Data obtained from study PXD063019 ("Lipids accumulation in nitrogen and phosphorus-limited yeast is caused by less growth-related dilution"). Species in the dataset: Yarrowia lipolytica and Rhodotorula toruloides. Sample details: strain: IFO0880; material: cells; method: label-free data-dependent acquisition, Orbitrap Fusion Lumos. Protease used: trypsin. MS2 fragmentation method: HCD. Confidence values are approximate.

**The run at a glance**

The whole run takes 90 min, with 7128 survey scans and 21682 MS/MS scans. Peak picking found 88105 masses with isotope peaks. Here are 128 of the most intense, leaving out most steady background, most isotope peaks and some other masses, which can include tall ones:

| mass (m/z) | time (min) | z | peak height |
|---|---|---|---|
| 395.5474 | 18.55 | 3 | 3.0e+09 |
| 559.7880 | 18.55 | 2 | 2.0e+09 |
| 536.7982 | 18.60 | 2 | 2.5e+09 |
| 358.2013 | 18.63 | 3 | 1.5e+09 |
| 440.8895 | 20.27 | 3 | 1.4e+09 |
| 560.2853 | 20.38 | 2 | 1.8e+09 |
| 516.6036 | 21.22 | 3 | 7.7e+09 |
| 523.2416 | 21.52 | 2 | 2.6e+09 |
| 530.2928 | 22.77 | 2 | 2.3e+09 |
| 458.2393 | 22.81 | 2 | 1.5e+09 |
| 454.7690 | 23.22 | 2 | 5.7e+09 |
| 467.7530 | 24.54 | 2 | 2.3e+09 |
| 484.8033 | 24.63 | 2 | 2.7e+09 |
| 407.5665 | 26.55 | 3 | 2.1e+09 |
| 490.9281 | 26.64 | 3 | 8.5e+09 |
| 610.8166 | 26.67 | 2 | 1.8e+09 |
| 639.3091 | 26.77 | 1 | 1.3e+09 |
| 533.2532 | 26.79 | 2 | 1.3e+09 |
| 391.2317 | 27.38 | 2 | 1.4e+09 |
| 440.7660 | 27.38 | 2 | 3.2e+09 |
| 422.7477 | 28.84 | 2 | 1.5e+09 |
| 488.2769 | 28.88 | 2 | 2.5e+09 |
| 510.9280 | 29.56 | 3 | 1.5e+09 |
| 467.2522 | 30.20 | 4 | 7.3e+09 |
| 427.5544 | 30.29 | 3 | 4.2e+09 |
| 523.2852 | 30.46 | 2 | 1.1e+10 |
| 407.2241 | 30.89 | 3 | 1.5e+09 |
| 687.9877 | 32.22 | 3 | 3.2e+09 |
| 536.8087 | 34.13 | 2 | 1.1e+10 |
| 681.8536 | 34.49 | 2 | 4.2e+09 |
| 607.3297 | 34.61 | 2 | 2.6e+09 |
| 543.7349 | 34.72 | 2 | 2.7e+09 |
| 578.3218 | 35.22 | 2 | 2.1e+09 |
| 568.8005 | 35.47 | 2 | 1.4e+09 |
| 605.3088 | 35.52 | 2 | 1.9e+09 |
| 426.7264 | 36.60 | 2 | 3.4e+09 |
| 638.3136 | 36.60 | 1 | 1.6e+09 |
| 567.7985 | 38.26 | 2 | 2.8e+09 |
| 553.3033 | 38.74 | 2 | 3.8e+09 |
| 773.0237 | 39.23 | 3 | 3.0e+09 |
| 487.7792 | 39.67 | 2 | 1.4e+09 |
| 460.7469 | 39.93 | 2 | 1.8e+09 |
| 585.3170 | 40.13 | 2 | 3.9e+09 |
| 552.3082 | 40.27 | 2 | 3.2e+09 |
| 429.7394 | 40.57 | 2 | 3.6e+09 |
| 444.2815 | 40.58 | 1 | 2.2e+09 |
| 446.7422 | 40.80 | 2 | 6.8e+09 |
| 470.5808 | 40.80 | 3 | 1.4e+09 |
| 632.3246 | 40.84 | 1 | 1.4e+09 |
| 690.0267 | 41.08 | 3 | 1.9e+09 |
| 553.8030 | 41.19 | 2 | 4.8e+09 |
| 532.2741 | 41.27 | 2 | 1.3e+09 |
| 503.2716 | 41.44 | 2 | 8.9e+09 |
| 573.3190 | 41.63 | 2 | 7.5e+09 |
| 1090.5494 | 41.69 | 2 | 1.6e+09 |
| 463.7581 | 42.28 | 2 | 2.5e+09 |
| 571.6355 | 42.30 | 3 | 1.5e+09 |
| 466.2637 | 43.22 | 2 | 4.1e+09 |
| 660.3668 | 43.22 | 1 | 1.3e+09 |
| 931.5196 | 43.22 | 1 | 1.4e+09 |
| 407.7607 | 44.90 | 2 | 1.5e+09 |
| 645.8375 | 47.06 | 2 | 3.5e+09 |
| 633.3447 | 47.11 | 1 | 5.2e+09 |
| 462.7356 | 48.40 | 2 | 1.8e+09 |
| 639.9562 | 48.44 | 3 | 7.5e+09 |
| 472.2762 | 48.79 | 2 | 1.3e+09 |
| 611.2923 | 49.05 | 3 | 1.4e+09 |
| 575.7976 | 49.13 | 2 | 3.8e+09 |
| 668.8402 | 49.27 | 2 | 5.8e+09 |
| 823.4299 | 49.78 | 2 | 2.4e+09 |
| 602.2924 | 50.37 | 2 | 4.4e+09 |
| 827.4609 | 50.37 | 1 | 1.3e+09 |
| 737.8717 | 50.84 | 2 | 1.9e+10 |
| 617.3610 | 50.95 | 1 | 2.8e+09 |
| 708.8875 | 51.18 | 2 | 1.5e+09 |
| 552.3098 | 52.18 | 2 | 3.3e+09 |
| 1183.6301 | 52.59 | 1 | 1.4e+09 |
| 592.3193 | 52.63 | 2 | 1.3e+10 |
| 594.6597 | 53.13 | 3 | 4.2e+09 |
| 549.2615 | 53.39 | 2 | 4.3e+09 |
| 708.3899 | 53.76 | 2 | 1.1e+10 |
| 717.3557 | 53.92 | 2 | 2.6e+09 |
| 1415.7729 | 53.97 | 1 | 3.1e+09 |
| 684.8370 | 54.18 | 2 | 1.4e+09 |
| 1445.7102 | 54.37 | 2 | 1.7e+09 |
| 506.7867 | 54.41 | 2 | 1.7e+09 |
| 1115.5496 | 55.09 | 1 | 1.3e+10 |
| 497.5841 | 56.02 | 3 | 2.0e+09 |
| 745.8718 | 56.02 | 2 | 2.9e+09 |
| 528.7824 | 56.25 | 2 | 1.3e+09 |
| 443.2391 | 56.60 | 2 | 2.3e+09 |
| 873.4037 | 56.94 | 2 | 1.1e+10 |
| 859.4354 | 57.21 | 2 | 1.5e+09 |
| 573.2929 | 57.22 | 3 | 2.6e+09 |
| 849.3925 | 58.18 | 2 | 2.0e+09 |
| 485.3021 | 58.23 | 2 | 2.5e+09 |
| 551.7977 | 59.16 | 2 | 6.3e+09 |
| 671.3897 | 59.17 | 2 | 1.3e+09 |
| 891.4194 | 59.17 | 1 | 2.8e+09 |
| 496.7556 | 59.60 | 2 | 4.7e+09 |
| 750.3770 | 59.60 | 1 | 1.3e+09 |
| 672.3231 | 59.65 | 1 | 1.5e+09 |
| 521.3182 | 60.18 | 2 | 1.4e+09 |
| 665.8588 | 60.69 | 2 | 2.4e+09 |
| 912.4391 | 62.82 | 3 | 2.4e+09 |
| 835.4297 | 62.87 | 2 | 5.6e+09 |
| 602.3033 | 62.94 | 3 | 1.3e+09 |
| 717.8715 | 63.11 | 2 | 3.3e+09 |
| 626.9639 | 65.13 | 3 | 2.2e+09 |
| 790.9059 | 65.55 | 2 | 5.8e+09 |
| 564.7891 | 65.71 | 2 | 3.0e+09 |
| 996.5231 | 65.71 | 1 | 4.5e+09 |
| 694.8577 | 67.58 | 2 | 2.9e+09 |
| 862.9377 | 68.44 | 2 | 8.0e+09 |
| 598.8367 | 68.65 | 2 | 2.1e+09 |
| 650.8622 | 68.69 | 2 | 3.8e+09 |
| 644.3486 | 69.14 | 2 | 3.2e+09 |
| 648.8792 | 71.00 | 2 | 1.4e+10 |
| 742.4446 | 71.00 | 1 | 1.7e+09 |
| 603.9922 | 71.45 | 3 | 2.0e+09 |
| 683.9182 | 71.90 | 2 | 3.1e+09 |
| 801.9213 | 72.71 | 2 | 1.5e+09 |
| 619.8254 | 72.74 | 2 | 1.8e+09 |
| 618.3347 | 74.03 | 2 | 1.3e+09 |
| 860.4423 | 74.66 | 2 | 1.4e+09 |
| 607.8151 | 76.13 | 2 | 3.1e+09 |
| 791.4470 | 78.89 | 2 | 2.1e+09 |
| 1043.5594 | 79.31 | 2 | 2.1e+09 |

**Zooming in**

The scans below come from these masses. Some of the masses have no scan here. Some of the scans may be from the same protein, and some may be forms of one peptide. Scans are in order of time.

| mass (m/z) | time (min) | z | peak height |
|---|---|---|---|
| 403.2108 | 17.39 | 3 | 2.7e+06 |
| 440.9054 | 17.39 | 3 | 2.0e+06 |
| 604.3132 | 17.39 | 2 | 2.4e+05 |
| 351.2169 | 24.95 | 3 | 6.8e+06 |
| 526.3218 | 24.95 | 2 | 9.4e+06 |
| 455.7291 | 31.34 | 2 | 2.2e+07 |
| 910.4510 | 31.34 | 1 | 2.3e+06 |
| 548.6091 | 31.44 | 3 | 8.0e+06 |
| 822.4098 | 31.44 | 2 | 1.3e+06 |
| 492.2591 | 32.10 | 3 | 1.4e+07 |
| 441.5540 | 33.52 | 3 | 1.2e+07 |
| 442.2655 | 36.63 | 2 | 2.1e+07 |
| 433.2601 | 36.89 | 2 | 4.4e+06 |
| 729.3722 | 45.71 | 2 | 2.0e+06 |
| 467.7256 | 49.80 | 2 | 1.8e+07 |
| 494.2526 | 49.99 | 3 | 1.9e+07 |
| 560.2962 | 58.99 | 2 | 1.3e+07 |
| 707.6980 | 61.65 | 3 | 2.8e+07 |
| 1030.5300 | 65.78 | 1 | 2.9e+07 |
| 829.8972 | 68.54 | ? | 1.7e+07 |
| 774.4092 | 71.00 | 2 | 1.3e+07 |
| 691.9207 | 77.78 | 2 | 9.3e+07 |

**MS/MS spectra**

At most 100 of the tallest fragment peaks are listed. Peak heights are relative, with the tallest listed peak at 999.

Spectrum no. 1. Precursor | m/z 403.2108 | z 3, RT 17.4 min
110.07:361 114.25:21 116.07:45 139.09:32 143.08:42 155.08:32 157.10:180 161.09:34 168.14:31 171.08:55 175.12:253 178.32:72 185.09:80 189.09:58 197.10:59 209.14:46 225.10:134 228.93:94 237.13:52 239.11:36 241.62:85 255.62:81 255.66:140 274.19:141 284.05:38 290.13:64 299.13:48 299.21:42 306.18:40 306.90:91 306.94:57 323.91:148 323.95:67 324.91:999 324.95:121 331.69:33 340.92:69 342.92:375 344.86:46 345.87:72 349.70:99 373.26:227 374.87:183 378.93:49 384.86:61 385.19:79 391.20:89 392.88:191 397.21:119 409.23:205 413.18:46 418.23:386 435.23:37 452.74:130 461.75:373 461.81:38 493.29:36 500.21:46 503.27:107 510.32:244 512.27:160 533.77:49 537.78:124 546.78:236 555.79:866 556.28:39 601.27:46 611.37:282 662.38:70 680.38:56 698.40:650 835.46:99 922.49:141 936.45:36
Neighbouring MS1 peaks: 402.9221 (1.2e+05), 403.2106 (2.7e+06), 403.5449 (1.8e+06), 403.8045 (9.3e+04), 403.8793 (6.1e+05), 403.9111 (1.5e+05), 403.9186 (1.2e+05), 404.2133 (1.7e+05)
Candidate sequences: {"PSTSHSTHVVR": 0.99}
Fragment ions:
110.07 → H immonium
157.10 → a2
161.09 → int(ST-28)
171.08 → int(ST-18)
175.12 → y1
185.09 → b2
189.09 → int(ST)
197.10 → int(SH-28)
209.14 → int(HV-28)
225.10 → int(SH)
237.13 → int(HV)
239.11 → int(TH)
255.62 → b5(2+)
255.66 → y4(2+)
274.19 → y2
290.13 → b6-18(2+)
299.13 → b6(2+)
306.18 → y5(2+)
349.70 → y6(2+)
373.26 → y3
397.21 → prec-18(3+)
409.23 → y7-18(2+)
413.18 → int(STSH)
418.23 → y7(2+)
452.74 → y8-18(2+)
461.75 → y8(2+)
493.29 → y4-17
503.27 → y9-18(2+)
510.32 → y4
512.27 → y9(2+)
546.78 → y10-18(2+)
555.79 → y10(2+)
611.37 → y5
680.38 → y6-18
698.40 → y6
835.46 → y7
922.49 → y8

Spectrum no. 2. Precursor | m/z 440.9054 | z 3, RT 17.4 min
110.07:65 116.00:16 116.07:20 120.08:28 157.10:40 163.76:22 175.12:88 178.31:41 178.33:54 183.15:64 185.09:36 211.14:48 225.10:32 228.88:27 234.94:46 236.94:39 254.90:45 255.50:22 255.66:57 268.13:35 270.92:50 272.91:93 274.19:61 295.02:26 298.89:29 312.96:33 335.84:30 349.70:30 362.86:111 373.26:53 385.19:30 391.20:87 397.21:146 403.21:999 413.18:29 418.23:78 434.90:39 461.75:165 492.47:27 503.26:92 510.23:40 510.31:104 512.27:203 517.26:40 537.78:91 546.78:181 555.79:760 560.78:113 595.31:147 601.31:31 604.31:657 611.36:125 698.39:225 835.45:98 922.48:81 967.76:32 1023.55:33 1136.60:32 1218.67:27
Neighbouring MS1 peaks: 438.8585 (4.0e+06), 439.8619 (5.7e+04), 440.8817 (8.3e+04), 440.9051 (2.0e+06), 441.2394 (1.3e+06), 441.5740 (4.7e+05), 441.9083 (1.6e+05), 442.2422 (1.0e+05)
Compared with scan 1, the neutral mass is about 113.08 Da heavier. The two peak together, so the shorter may have broken off the longer in the ion source. Shared peaks include scan 1's y6, y6(2+), y7, y7(2+), y8, y8(2+), y9(2+) and y10(2+).
Candidate sequences: {"LPSTSHSTHVVR": 0.99}
Fragment ions:
110.07 → H immonium
157.10 → int(PS-28)
175.12 → y1
183.15 → a2
185.09 → int(PS)
211.14 → b2
225.10 → int(SH)
255.66 → y4(2+)
274.19 → y2
349.70 → y6(2+)
373.26 → y3
403.21 → y11(3+)
413.18 → int(STSH)
418.23 → y7(2+)
434.90 → prec-18(3+)
461.75 → y8(2+)
503.26 → y9-18(2+)
510.23 → int(PSTSH)
510.31 → y4
512.27 → y9(2+)
546.78 → y10-18(2+)
555.79 → y10(2+)
595.31 → y11-18(2+)
604.31 → y11(2+)
611.36 → y5
698.39 → y6
835.45 → y7
922.48 → y8

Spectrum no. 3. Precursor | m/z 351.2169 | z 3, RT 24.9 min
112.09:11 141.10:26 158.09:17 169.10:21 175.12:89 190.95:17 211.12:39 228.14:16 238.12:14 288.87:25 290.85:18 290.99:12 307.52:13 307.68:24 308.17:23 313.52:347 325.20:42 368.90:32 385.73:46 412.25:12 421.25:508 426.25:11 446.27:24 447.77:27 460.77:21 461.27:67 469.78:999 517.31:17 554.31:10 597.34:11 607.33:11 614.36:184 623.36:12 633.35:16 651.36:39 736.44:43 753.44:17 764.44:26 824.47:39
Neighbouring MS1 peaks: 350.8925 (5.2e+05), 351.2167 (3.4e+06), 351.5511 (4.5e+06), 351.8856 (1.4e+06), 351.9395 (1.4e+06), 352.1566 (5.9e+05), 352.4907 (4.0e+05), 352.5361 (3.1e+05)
Candidate sequences: {"LPARPAGTIR": 0.99}
Fragment ions:
112.09 → R-17 immonium
141.10 → int(PA-28)
158.09 → y1-17
169.10 → int(PA)
175.12 → y1
228.14 → int(AR)
307.68 → y6(2+)
313.52 → y9(3+)
325.20 → int(PAR)
385.73 → y7(2+)
412.25 → y8-18(2+)
421.25 → y8(2+)
446.27 → y4
460.77 → y9-18(2+)
461.27 → y9-17(2+)
469.78 → y9(2+)
517.31 → y5
597.34 → y6-17
614.36 → y6
736.44 → a8
753.44 → y7-17
764.44 → b8
824.47 → y8-17

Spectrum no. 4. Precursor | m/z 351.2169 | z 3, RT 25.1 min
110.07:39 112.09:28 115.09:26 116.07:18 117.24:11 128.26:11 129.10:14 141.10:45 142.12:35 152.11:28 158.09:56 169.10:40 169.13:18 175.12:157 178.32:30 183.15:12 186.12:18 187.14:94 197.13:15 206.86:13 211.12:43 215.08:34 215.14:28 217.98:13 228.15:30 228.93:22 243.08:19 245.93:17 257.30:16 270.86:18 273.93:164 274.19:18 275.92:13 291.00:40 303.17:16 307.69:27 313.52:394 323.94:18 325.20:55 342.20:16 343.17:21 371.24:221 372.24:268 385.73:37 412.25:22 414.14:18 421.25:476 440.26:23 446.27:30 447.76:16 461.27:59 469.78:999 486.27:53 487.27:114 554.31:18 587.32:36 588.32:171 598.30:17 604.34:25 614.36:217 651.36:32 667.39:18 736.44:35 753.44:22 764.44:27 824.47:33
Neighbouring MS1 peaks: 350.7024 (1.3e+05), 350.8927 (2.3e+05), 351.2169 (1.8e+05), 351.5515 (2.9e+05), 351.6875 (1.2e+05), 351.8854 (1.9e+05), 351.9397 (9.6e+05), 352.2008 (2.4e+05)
The same precursor as scan 3 and at about the same time. Recurring here: scan 3's y1, y4, y6, y6(2+), y7(2+), y8(2+), y9(2+) and y9(3+).
Candidate sequences: {"LPARPAGTIR": 0.99}
Fragment ions:
112.09 → R-17 immonium
141.10 → int(PA-28)
158.09 → y1-17
169.10 → int(PA)
175.12 → y1
183.15 → a2
186.12 → y3-18(2+)
187.14 → int(TI-28)
197.13 → int(TI-18)
215.14 → int(TI)
228.15 → int(AR)
307.69 → y6(2+)
313.52 → y9(3+)
325.20 → int(PAR)
371.24 → y3-18
385.73 → y7(2+)
412.25 → y8-18(2+)
421.25 → y8(2+)
446.27 → y4
461.27 → y9-17(2+)
469.78 → y9(2+)
614.36 → y6
736.44 → a8
753.44 → y7-17
764.44 → b8
824.47 → y8-17

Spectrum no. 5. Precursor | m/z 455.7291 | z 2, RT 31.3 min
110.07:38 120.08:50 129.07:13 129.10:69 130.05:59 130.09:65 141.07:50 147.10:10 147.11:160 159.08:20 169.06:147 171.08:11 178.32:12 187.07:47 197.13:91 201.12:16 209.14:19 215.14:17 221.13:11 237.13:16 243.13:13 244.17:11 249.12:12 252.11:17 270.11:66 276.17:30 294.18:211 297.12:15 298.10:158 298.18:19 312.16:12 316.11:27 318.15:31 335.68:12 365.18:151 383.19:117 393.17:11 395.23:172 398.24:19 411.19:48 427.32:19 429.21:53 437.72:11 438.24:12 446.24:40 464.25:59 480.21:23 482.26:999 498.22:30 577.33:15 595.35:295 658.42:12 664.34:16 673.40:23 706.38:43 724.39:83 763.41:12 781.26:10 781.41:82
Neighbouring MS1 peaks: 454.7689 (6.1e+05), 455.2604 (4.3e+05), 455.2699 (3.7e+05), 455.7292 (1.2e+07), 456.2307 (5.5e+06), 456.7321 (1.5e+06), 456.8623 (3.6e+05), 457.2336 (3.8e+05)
Candidate sequences: {"EGEISTFK": 0.90}
Fragment ions:
120.08 → F immonium
129.10 → y1-18
130.09 → y1-17
147.11 → y1
159.08 → a2
169.06 → b2-18
187.07 → b2
201.12 → int(IS)
215.14 → int(EI-28)
221.13 → int(TF-28)
243.13 → int(EI)
249.12 → int(TF)
276.17 → y2-18
294.18 → y2
298.10 → b3-18
298.18 → y5(2+)
316.11 → b3
395.23 → y3
411.19 → b4-18
464.25 → y4-18
482.26 → y4
498.22 → b5-18
577.33 → y5-18
595.35 → y5
706.38 → y6-18
724.39 → y6
781.41 → y7

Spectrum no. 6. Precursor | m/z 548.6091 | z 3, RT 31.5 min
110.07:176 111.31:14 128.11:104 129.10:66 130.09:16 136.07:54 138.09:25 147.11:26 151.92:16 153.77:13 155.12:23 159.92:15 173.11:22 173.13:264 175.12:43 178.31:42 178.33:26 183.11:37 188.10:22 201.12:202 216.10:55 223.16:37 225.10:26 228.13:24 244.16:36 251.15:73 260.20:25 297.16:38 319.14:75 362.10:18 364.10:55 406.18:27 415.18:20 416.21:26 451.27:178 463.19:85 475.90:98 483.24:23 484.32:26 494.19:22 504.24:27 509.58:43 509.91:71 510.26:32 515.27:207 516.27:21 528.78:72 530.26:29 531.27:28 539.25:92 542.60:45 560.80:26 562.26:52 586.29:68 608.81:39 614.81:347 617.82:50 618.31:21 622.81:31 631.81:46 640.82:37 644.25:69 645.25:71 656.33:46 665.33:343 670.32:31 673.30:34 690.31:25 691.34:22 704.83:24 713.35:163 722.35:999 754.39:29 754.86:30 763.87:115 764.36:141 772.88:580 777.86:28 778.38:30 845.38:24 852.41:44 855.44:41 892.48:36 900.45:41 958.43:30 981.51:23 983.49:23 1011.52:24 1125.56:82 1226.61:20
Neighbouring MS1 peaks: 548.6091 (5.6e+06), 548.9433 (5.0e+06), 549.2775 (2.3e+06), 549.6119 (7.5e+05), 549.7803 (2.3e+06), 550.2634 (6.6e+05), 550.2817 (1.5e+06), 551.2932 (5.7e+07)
Candidate sequences: {"VTNTGDRPIQVGSHY": 0.99}
Fragment ions:
110.07 → H immonium
136.07 → Y immonium
173.13 → a2
183.11 → b2-18
201.12 → b2
216.10 → int(TN)
225.10 → int(SH)
228.13 → int(QV)
297.16 → b3-18
319.14 → y2
406.18 → y3
416.21 → b4
463.19 → y4
528.78 → y9(2+)
542.60 → prec-18(3+)
562.26 → y5
586.29 → y10(2+)
614.81 → y11(2+)
656.33 → y12-18(2+)
665.33 → y12(2+)
673.30 → y6-17
713.35 → y13-18(2+)
722.35 → y13(2+)
763.87 → y14-18(2+)
764.36 → y14-17(2+)
772.88 → y14(2+)
900.45 → y8

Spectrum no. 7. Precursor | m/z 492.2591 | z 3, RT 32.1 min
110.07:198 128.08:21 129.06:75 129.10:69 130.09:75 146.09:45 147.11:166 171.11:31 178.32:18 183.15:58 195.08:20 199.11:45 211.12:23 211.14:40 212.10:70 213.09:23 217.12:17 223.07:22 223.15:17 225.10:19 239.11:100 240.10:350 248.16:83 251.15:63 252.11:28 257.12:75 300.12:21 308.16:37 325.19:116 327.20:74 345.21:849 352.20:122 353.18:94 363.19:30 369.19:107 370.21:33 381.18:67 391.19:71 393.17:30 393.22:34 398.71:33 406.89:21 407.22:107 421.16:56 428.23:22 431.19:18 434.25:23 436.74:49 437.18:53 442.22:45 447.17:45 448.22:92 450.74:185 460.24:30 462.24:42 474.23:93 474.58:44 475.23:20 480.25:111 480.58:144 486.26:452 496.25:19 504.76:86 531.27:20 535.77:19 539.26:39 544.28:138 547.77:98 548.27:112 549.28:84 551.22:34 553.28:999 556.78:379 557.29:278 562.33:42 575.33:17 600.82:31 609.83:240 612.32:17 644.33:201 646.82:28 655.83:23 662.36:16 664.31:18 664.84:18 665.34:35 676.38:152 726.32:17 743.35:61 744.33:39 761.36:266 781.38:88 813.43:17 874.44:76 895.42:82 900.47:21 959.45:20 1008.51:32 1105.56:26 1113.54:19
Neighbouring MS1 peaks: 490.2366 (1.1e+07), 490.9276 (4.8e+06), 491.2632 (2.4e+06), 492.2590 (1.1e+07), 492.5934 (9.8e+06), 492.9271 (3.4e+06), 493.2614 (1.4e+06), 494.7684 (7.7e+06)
Candidate sequences: {"QQLPLNHSPDPTK": 0.99}
Fragment ions:
110.07 → H immonium
129.10 → y1-18
130.09 → y1-17
147.11 → y1
171.11 → int(PT-28)
183.15 → int(LP-28)
199.11 → int(PT)
211.14 → int(LP)
213.09 → int(PD)
225.10 → int(HS)
239.11 → b2-18
240.10 → b2-17
248.16 → y2
252.11 → int(NH)
257.12 → b2
300.12 → int(SPD)
325.19 → int(PLN)
327.20 → y3-18
345.21 → y3
352.20 → b3-18
353.18 → b3-17
369.19 → y10(3+)
370.21 → b3
391.19 → y7(2+)
406.89 → y11(3+)
407.22 → b7-18(2+)
437.18 → int(HSPD)
442.22 → y4-18
448.22 → y8(2+)
450.74 → b8-18(2+)
460.24 → y4
462.24 → int(PLNH)
486.26 → prec-18(3+)
496.25 → y9-17(2+)
504.76 → y9(2+)
544.28 → y10-18(2+)
549.28 → int(PLNHS)
553.28 → y10(2+)
556.78 → b10-18(2+)
557.29 → y5
562.33 → b5-18
600.82 → y11-18(2+)
609.83 → y11(2+)
644.33 → y6
655.83 → b12-18(2+)
664.84 → b12(2+)
665.34 → y12-17(2+)
676.38 → b6-18
781.38 → y7
813.43 → b7-18
895.42 → y8
900.47 → b8-18
1008.51 → y9
1105.56 → y10
1113.54 → b10-17

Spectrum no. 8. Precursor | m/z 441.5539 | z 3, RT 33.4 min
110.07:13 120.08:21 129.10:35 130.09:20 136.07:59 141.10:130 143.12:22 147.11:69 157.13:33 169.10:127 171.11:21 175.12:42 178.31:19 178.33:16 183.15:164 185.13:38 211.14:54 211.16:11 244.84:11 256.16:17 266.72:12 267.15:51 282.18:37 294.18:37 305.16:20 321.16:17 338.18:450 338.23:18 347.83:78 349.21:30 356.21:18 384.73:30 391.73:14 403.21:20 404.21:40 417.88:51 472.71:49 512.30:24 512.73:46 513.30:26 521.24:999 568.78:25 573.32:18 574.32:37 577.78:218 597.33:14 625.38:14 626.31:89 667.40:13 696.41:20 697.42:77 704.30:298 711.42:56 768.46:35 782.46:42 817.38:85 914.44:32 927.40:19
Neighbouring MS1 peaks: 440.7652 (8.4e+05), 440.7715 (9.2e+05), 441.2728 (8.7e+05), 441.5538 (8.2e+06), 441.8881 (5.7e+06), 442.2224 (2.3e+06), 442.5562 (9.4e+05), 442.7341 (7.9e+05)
Candidate sequences: {"APLPGYDRDYR": 0.99}
Fragment ions:
136.07 → Y immonium
141.10 → a2
169.10 → b2
175.12 → y1
183.15 → int(PL-28)
211.14 → int(PL)
282.18 → b3
305.16 → y4(2+)
321.16 → y2-17
338.18 → y2
347.83 → y8(3+)
417.88 → y10(3+)
472.71 → y7(2+)
512.73 → y8-17(2+)
521.24 → y8(2+)
568.78 → y9-18(2+)
577.78 → y9(2+)
626.31 → y10(2+)
704.30 → int(PGYDRD)
927.40 → y7-17
Probable co-eluting peptide: LAALSHLR, charge 2, m/z 440.77; its peaks: b2 185.13, b3 256.16, y4 512.30, y5 625.38, y6 696.41

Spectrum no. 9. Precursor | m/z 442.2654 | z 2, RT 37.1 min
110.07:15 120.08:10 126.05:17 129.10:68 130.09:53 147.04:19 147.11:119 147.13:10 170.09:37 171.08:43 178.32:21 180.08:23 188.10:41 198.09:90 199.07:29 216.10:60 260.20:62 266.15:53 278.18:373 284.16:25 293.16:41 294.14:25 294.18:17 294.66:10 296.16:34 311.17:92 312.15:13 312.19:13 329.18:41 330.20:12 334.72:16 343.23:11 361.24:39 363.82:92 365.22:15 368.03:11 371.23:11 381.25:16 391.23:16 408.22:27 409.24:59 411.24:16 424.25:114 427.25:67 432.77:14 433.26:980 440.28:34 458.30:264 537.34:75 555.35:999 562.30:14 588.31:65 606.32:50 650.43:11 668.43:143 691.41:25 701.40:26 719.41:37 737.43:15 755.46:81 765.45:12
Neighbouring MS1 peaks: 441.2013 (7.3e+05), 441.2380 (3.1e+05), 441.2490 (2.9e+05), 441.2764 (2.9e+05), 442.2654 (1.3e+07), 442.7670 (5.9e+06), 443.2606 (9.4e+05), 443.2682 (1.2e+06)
Candidate sequences: {"QSLPPTLK": 0.99}
Fragment ions:
129.10 → y1-18
130.09 → y1-17
147.11 → y1
188.10 → a2
198.09 → b2-18
199.07 → b2-17
216.10 → b2
260.20 → y2
278.18 → y5(2+)
294.18 → int(PTL-18)
296.16 → int(PPT)
311.17 → b3-18
312.15 → b3-17
312.19 → int(PTL)
329.18 → b3
334.72 → y6(2+)
343.23 → y3-18
361.24 → y3
408.22 → b4-18
409.24 → int(LPPT)
433.26 → prec-18(2+)
440.28 → y4-18
458.30 → y4
537.34 → y5-18
555.35 → y5
606.32 → b6-18
650.43 → y6-18
668.43 → y6
719.41 → b7-18
755.46 → y7

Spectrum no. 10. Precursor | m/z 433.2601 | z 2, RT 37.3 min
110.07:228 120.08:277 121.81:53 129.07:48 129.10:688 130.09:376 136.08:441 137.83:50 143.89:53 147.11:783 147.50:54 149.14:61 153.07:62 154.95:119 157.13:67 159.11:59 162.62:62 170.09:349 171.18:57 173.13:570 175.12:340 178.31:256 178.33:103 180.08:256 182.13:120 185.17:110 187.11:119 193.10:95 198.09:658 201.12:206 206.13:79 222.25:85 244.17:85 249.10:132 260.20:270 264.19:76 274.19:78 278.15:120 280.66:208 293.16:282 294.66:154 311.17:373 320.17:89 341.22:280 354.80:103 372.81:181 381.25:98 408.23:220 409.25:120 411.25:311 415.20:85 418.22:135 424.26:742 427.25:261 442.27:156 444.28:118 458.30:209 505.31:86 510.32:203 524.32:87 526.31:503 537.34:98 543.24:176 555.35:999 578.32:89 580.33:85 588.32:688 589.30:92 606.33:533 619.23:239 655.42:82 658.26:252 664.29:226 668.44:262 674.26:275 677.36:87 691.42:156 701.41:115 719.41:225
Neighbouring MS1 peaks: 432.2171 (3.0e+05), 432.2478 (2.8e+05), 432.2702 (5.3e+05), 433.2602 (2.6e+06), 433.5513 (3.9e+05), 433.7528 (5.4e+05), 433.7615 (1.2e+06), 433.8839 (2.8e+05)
Compared with scan 9, this peptide measures about 18.01 Da lighter. Recurring here: that scan's y1, y2, y4, y5 and y6. Shifted by that mass: that scan's b2 to 198.09, b3 to 311.17.
Candidate sequences: {"QS(-h2o)LPPTLK": 0.90}
Fragment ions:
129.10 → y1-18
130.09 → y1-17
147.11 → y1
170.09 → a2
180.08 → b2-18
198.09 → b2
260.20 → y2
293.16 → b3-18
311.17 → b3
408.23 → b4
409.25 → int(LPPT)
424.26 → prec-18(2+)
458.30 → y4
537.34 → y5-18
555.35 → y5
588.32 → b6-18
589.30 → b6-17
606.33 → b6
668.44 → y6
691.42 → a7
701.41 → b7-18
719.41 → b7

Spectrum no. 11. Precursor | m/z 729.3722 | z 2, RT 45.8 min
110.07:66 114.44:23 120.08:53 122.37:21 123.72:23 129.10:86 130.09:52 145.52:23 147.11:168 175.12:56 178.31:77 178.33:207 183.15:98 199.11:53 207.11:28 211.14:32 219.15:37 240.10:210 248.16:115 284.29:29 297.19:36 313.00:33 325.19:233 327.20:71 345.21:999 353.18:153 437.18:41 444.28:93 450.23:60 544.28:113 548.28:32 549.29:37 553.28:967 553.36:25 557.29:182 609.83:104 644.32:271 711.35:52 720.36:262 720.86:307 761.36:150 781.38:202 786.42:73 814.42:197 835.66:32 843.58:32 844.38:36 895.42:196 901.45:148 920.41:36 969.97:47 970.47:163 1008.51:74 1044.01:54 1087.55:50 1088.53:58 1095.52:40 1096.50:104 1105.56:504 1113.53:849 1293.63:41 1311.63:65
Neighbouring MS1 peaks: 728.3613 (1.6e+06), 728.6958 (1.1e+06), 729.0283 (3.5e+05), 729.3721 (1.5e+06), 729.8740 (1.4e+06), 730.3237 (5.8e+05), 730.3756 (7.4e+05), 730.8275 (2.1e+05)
Against scan 7, the neutral mass is about 17.03 Da lighter. The peaks in common include scan 7's y5, y6, y7, y8, y9, y10, y10(2+) and y11(2+). Moved by the same mass: that scan's b2 to 240.10, b3 to 353.18.
Candidate sequences: {"(pyro)-QQLPLNHSPDPTK": 0.99}
Fragment ions:
110.07 → H immonium
129.10 → y1-18
130.09 → y1-17
147.11 → y1
183.15 → int(LP-28)
199.11 → int(PT)
211.14 → int(LP)
240.10 → b2
248.16 → y2
325.19 → a3
327.20 → y3-18
345.21 → y3
353.18 → b3
437.18 → int(HSPD)
450.23 → b4
544.28 → y10-18(2+)
553.28 → y10(2+)
557.29 → y5
609.83 → y11(2+)
644.32 → y6
720.36 → prec-18(2+)
720.86 → prec-17(2+)
781.38 → y7
786.42 → a7
814.42 → b7
895.42 → y8
901.45 → b8
1008.51 → y9
1087.55 → y10-18
1088.53 → y10-17
1095.52 → b10-18
1096.50 → b10-17
1105.56 → y10
1113.53 → b10
1293.63 → b12-18
1311.63 → b12

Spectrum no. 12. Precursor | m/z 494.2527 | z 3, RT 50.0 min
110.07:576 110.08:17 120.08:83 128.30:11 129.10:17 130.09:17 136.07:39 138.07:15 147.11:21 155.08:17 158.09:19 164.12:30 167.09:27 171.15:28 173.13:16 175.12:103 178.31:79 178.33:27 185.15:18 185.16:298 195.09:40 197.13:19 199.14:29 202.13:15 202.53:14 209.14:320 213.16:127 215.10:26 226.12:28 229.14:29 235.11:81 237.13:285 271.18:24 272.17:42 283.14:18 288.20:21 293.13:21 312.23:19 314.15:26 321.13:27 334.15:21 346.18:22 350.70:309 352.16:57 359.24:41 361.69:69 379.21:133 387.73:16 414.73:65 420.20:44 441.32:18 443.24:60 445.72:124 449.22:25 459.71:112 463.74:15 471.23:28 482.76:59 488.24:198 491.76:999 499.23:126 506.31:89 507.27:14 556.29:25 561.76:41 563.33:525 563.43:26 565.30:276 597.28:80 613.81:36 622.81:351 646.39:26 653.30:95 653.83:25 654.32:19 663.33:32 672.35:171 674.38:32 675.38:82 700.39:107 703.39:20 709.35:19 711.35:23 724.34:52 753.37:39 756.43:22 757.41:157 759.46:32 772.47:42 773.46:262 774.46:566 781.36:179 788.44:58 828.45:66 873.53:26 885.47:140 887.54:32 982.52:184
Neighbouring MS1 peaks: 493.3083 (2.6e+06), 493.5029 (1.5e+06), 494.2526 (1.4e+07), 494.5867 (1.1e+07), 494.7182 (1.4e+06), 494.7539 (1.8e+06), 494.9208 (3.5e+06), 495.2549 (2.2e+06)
Candidate sequences: {"HVDFPGAGHGFAIR": 0.99}
Fragment ions:
110.07 → H immonium
120.08 → F immonium
155.08 → int(PG)
158.09 → y1-17
167.09 → int(GH-28)
175.12 → y1
195.09 → int(GH)
209.14 → a2
215.10 → int(VD)
226.12 → int(PGA)
237.13 → b2
271.18 → y2-17
288.20 → y2
334.15 → b3-18
350.70 → y6(2+)
352.16 → b3
359.24 → y3
379.21 → y7(2+)
414.73 → y8(2+)
420.20 → int(PGAGH)
443.24 → y9(2+)
459.71 → b9(2+)
471.23 → a4
491.76 → y10(2+)
499.23 → b4
506.31 → y4
561.76 → b11(2+)
563.33 → y5
565.30 → y11(2+)
597.28 → b12(2+)
613.81 → y12-18(2+)
622.81 → y12(2+)
653.30 → b6
672.35 → y13(2+)
700.39 → y6
724.34 → b7
753.37 → a8
757.41 → y7
781.36 → b8
828.45 → y8
885.47 → y9
982.52 → y10

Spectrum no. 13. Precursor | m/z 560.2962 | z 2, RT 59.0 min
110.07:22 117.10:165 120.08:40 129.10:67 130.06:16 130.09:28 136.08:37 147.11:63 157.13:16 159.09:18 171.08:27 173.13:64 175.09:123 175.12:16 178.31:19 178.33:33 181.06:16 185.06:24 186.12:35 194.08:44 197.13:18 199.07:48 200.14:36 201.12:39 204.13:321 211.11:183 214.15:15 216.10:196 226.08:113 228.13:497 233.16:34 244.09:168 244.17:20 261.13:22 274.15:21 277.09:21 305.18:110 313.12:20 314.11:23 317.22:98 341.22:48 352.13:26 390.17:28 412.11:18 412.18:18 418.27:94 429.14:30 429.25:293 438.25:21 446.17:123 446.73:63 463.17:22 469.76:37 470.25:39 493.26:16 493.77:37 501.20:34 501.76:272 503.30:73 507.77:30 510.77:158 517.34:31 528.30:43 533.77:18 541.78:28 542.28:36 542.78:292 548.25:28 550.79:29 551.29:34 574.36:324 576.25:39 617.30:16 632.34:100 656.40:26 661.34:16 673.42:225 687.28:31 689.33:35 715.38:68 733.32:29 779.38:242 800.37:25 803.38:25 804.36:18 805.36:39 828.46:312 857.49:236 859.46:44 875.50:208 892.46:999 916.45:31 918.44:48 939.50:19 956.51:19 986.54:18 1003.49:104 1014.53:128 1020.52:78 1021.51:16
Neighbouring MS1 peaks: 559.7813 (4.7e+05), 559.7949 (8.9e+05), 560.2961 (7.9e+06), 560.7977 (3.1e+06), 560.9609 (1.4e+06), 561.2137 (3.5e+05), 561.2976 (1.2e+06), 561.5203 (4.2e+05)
Candidate sequences: {"VQLM(ox)EWLGK": 0.99}
Fragment ions:
129.10 → y1-18
130.09 → y1-17
147.11 → y1
159.09 → W immonium
186.12 → y2-18
200.14 → a2
204.13 → y2
211.11 → b2-17
228.13 → b2
261.13 → int(LM(ox))
277.09 → int(M(ox)E)
317.22 → y3
341.22 → b3
446.73 → y7(2+)
463.17 → int(M(ox)EW)
501.76 → y8-18(2+)
503.30 → y4
528.30 → prec-64(2+)
551.29 → prec-18(2+)
576.25 → int(LM(ox)EW)
617.30 → b5
632.34 → y5
715.38 → y6-64
779.38 → y6
803.38 → b6
828.46 → y7-64
892.46 → y7
916.45 → b7
956.51 → y8-64
1003.49 → y8-17
1020.52 → y8

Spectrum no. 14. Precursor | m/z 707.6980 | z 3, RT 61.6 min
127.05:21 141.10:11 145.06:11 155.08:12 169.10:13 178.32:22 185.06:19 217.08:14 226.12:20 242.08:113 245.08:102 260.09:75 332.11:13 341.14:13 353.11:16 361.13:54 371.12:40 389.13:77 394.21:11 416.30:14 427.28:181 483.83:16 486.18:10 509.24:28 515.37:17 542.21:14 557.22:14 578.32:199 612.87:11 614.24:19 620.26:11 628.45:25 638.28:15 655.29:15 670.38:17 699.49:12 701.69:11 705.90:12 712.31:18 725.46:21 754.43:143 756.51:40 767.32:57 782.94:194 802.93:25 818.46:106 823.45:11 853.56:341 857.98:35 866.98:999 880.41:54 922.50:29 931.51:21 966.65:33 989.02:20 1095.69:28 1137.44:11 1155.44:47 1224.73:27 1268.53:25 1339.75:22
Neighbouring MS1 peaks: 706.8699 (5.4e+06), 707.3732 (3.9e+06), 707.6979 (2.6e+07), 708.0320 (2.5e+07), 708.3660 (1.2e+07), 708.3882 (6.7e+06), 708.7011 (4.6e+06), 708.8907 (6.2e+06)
Candidate sequences: {"GSDEPAGPADEEIPGALVLRK": 0.99}
Fragment ions:
127.05 → b2-18
141.10 → int(PA-28)
145.06 → b2
155.08 → int(GP)
169.10 → int(PA)
217.08 → int(DE-28)
226.12 → int(PAG)
242.08 → b3-18
245.08 → int(DE)
260.09 → b3
332.11 → int(SDE)
341.14 → int(GPAD)
361.13 → a4
371.12 → b4-18
389.13 → b4
394.21 → int(PAGPA)
416.30 → y3
427.28 → y8(2+)
483.83 → y9(2+)
486.18 → b5
509.24 → int(PAGPAD)
515.37 → y4
542.21 → int(PADEE)
557.22 → b6
612.87 → y11(2+)
614.24 → b7
628.45 → y5
655.29 → int(PADEEI)
670.38 → y12(2+)
699.49 → y6
701.69 → prec-18(3+)
705.90 → y13(2+)
754.43 → y14(2+)
756.51 → y7
782.94 → y15(2+)
818.46 → y16(2+)
853.56 → y8
857.98 → y17-18(2+)
866.98 → y17(2+)
922.50 → y18-18(2+)
931.51 → y18(2+)
966.65 → y9
989.02 → y19(2+)
1095.69 → y10
1137.44 → b12-18
1155.44 → b12
1224.73 → y11
1268.53 → b13
1339.75 → y12

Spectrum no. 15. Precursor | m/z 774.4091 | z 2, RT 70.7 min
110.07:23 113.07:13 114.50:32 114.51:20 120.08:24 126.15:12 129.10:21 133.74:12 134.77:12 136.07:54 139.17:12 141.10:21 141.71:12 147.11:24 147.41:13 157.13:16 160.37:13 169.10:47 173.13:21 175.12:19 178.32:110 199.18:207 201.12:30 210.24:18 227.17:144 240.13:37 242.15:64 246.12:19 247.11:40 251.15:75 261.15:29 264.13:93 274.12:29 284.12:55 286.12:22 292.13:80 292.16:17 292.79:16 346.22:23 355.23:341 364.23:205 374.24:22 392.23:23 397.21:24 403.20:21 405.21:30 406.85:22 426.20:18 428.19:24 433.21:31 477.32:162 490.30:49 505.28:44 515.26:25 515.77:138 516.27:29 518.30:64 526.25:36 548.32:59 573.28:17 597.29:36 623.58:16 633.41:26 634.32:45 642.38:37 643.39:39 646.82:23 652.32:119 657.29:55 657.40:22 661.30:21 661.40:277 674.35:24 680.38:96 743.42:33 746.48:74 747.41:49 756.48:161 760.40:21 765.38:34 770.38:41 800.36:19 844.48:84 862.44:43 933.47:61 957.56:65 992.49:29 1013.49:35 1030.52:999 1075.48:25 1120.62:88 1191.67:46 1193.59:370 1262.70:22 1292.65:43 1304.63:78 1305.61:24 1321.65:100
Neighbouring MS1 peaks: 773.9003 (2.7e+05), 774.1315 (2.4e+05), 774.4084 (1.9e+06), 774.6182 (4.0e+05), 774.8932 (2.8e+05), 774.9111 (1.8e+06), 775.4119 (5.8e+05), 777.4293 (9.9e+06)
Candidate sequences: {"LLQYPADIEMLNK": 0.99}
Fragment ions:
129.10 → y1-18
136.07 → Y immonium
141.10 → int(PA-28)
147.11 → y1
169.10 → int(PA)
199.18 → a2
227.17 → b2
242.15 → int(LQ)
261.15 → y2
264.13 → int(QY-28)
284.12 → int(PAD)
292.13 → int(QY)
355.23 → b3
374.24 → y3
397.21 → int(PADI)
405.21 → int(LQY)
490.30 → a4
505.28 → y4
515.77 → y9(2+)
518.30 → b4
526.25 → int(PADIE)
597.29 → y10(2+)
634.32 → y5
652.32 → y11-18(2+)
657.29 → int(PADIEM)
747.41 → y6
862.44 → y7
933.47 → y8
1013.49 → y9-17
1030.52 → y9
1193.59 → y10
1304.63 → y11-17
1321.65 → y11

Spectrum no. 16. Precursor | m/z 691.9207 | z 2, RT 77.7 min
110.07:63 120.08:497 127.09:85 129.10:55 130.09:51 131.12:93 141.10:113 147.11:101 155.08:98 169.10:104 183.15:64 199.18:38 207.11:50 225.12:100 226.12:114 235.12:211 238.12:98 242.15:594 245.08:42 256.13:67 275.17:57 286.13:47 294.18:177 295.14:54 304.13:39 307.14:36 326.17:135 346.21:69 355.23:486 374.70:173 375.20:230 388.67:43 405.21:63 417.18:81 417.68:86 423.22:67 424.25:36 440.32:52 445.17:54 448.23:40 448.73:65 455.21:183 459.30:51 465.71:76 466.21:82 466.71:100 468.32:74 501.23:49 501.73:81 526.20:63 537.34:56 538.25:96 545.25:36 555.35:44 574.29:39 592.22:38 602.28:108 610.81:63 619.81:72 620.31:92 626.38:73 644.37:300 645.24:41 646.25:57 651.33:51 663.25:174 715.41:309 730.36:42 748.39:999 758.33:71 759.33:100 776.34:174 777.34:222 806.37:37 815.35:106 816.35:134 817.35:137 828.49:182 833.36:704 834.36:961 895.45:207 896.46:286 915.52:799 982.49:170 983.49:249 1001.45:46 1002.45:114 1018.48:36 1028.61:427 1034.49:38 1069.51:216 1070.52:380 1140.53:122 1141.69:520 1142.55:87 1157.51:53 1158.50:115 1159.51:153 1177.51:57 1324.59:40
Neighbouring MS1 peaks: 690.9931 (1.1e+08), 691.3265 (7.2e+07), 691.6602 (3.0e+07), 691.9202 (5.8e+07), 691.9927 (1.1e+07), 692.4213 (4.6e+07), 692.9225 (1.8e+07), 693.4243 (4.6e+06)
Candidate sequences: {"LQLISLAGQLAQK": 0.99}
Fragment ions:
129.10 → y1-18
130.09 → y1-17
147.11 → y1
225.12 → b2-17
242.15 → b2
275.17 → y2
346.21 → y3
355.23 → b3
440.32 → a4
459.30 → y4
468.32 → b4
537.34 → b5-18
555.35 → b5
626.38 → y12-18(2+)
644.37 → y6
715.41 → y7
828.49 → y8
915.52 → y9
1028.61 → y10
1141.69 → y11
Probable co-eluting peptide: HPC(nem)EALGPASSFPLDEFK, charge 3, m/z 690.66; its peaks: b2 235.12, y2 294.18, y3 423.22, y4 538.25, b4 592.22, y5 651.33, b5 663.25, y6 748.39, b6 776.34, b7 833.36, y7 895.45, y8 982.49, b9 1001.45, y9 1069.51

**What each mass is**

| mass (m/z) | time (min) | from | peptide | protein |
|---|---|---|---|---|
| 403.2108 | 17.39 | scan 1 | PSTSHSTHVVR | Proteophosphoglycan ppg4 (A0A0K3CNS1) |
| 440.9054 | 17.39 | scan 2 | LPSTSHSTHVVR | Proteophosphoglycan ppg4 (A0A0K3CNS1) |
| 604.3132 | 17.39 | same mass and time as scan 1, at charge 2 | PSTSHSTHVVR | Proteophosphoglycan ppg4 (A0A0K3CNS1) |
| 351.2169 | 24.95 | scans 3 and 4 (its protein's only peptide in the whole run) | LPARPAGTIR | DNA mismatch repair protein MSH2 (A0A0K3CK95) (rests on one peptide) |
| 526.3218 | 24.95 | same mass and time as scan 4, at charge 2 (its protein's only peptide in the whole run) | LPARPAGTIR | DNA mismatch repair protein MSH2 (A0A0K3CK95) (rests on one peptide) |
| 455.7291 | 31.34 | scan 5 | EGEISTFK | - |
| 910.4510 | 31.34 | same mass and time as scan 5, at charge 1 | EGEISTFK | - |
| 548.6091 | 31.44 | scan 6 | VTNTGDRPIQVGSHY | urease (A0A0K3CR89) |
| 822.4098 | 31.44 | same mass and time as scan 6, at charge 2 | VTNTGDRPIQVGSHY | urease (A0A0K3CR89) |
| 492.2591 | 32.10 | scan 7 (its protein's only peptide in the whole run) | QQLPLNHSPDPTK | Proteophosphoglycan ppg4 (A0A2T0AEC9) (rests on one peptide) |
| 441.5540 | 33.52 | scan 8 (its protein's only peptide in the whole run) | APLPGYDRDYR | BY PROTMAP: gi|647395139|emb|CDR36340.1| RHTO0S02e00650g1_1 [Rhodosporidium toruloides] (A0A0K3CR44) (rests on one peptide) |
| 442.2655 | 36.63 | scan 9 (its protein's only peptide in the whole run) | QSLPPTLK | Ribosomal protein L38e (A0A511KK78) (rests on one peptide) |
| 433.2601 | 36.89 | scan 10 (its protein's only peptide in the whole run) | QS(-h2o)LPPTLK | Ribosomal protein L38e (A0A511KK78) (rests on one peptide) |
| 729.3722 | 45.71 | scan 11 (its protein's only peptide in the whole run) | (pyro)-QQLPLNHSPDPTK | Proteophosphoglycan ppg4 (A0A2T0AEC9) (rests on one peptide) |
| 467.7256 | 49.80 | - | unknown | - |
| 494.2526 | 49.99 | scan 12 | HVDFPGAGHGFAIR | Alpha beta-hydrolase (A0A0K3CUT2) |
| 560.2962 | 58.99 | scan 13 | VQLM(ox)EWLGK | Alpha beta-hydrolase (A0A0K3CUT2) |
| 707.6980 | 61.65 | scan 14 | GSDEPAGPADEEIPGALVLRK | urease (A0A0K3CR89) |
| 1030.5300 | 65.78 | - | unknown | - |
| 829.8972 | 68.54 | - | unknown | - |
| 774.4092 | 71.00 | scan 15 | LLQYPADIEMLNK | Alpha beta-hydrolase (A0A0K3CUT2) |
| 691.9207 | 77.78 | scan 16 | LQLISLAGQLAQK | urease (A0A0K3CR89) |

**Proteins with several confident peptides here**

- Scans 1 and 2: 2 peptides of Proteophosphoglycan ppg4 (FGENESH: predicted gene_14.54, A0A0K3CNS1). These scans cover residues 533-544 of its 807 residues.
- Scans 6, 14 and 16: 3 peptides of urease (FGENESH: predicted gene_15.132, A0A0K3CR89). These scans cover residues 13-25, 132-152 and 168-182 of its 869 residues.
- Scans 12, 13 and 15: 3 peptides of Alpha beta-hydrolase (FGENESH: predicted gene_15.183, A0A0K3CUT2). These scans cover residues 93-101, 157-169 and 206-219 of its 246 residues.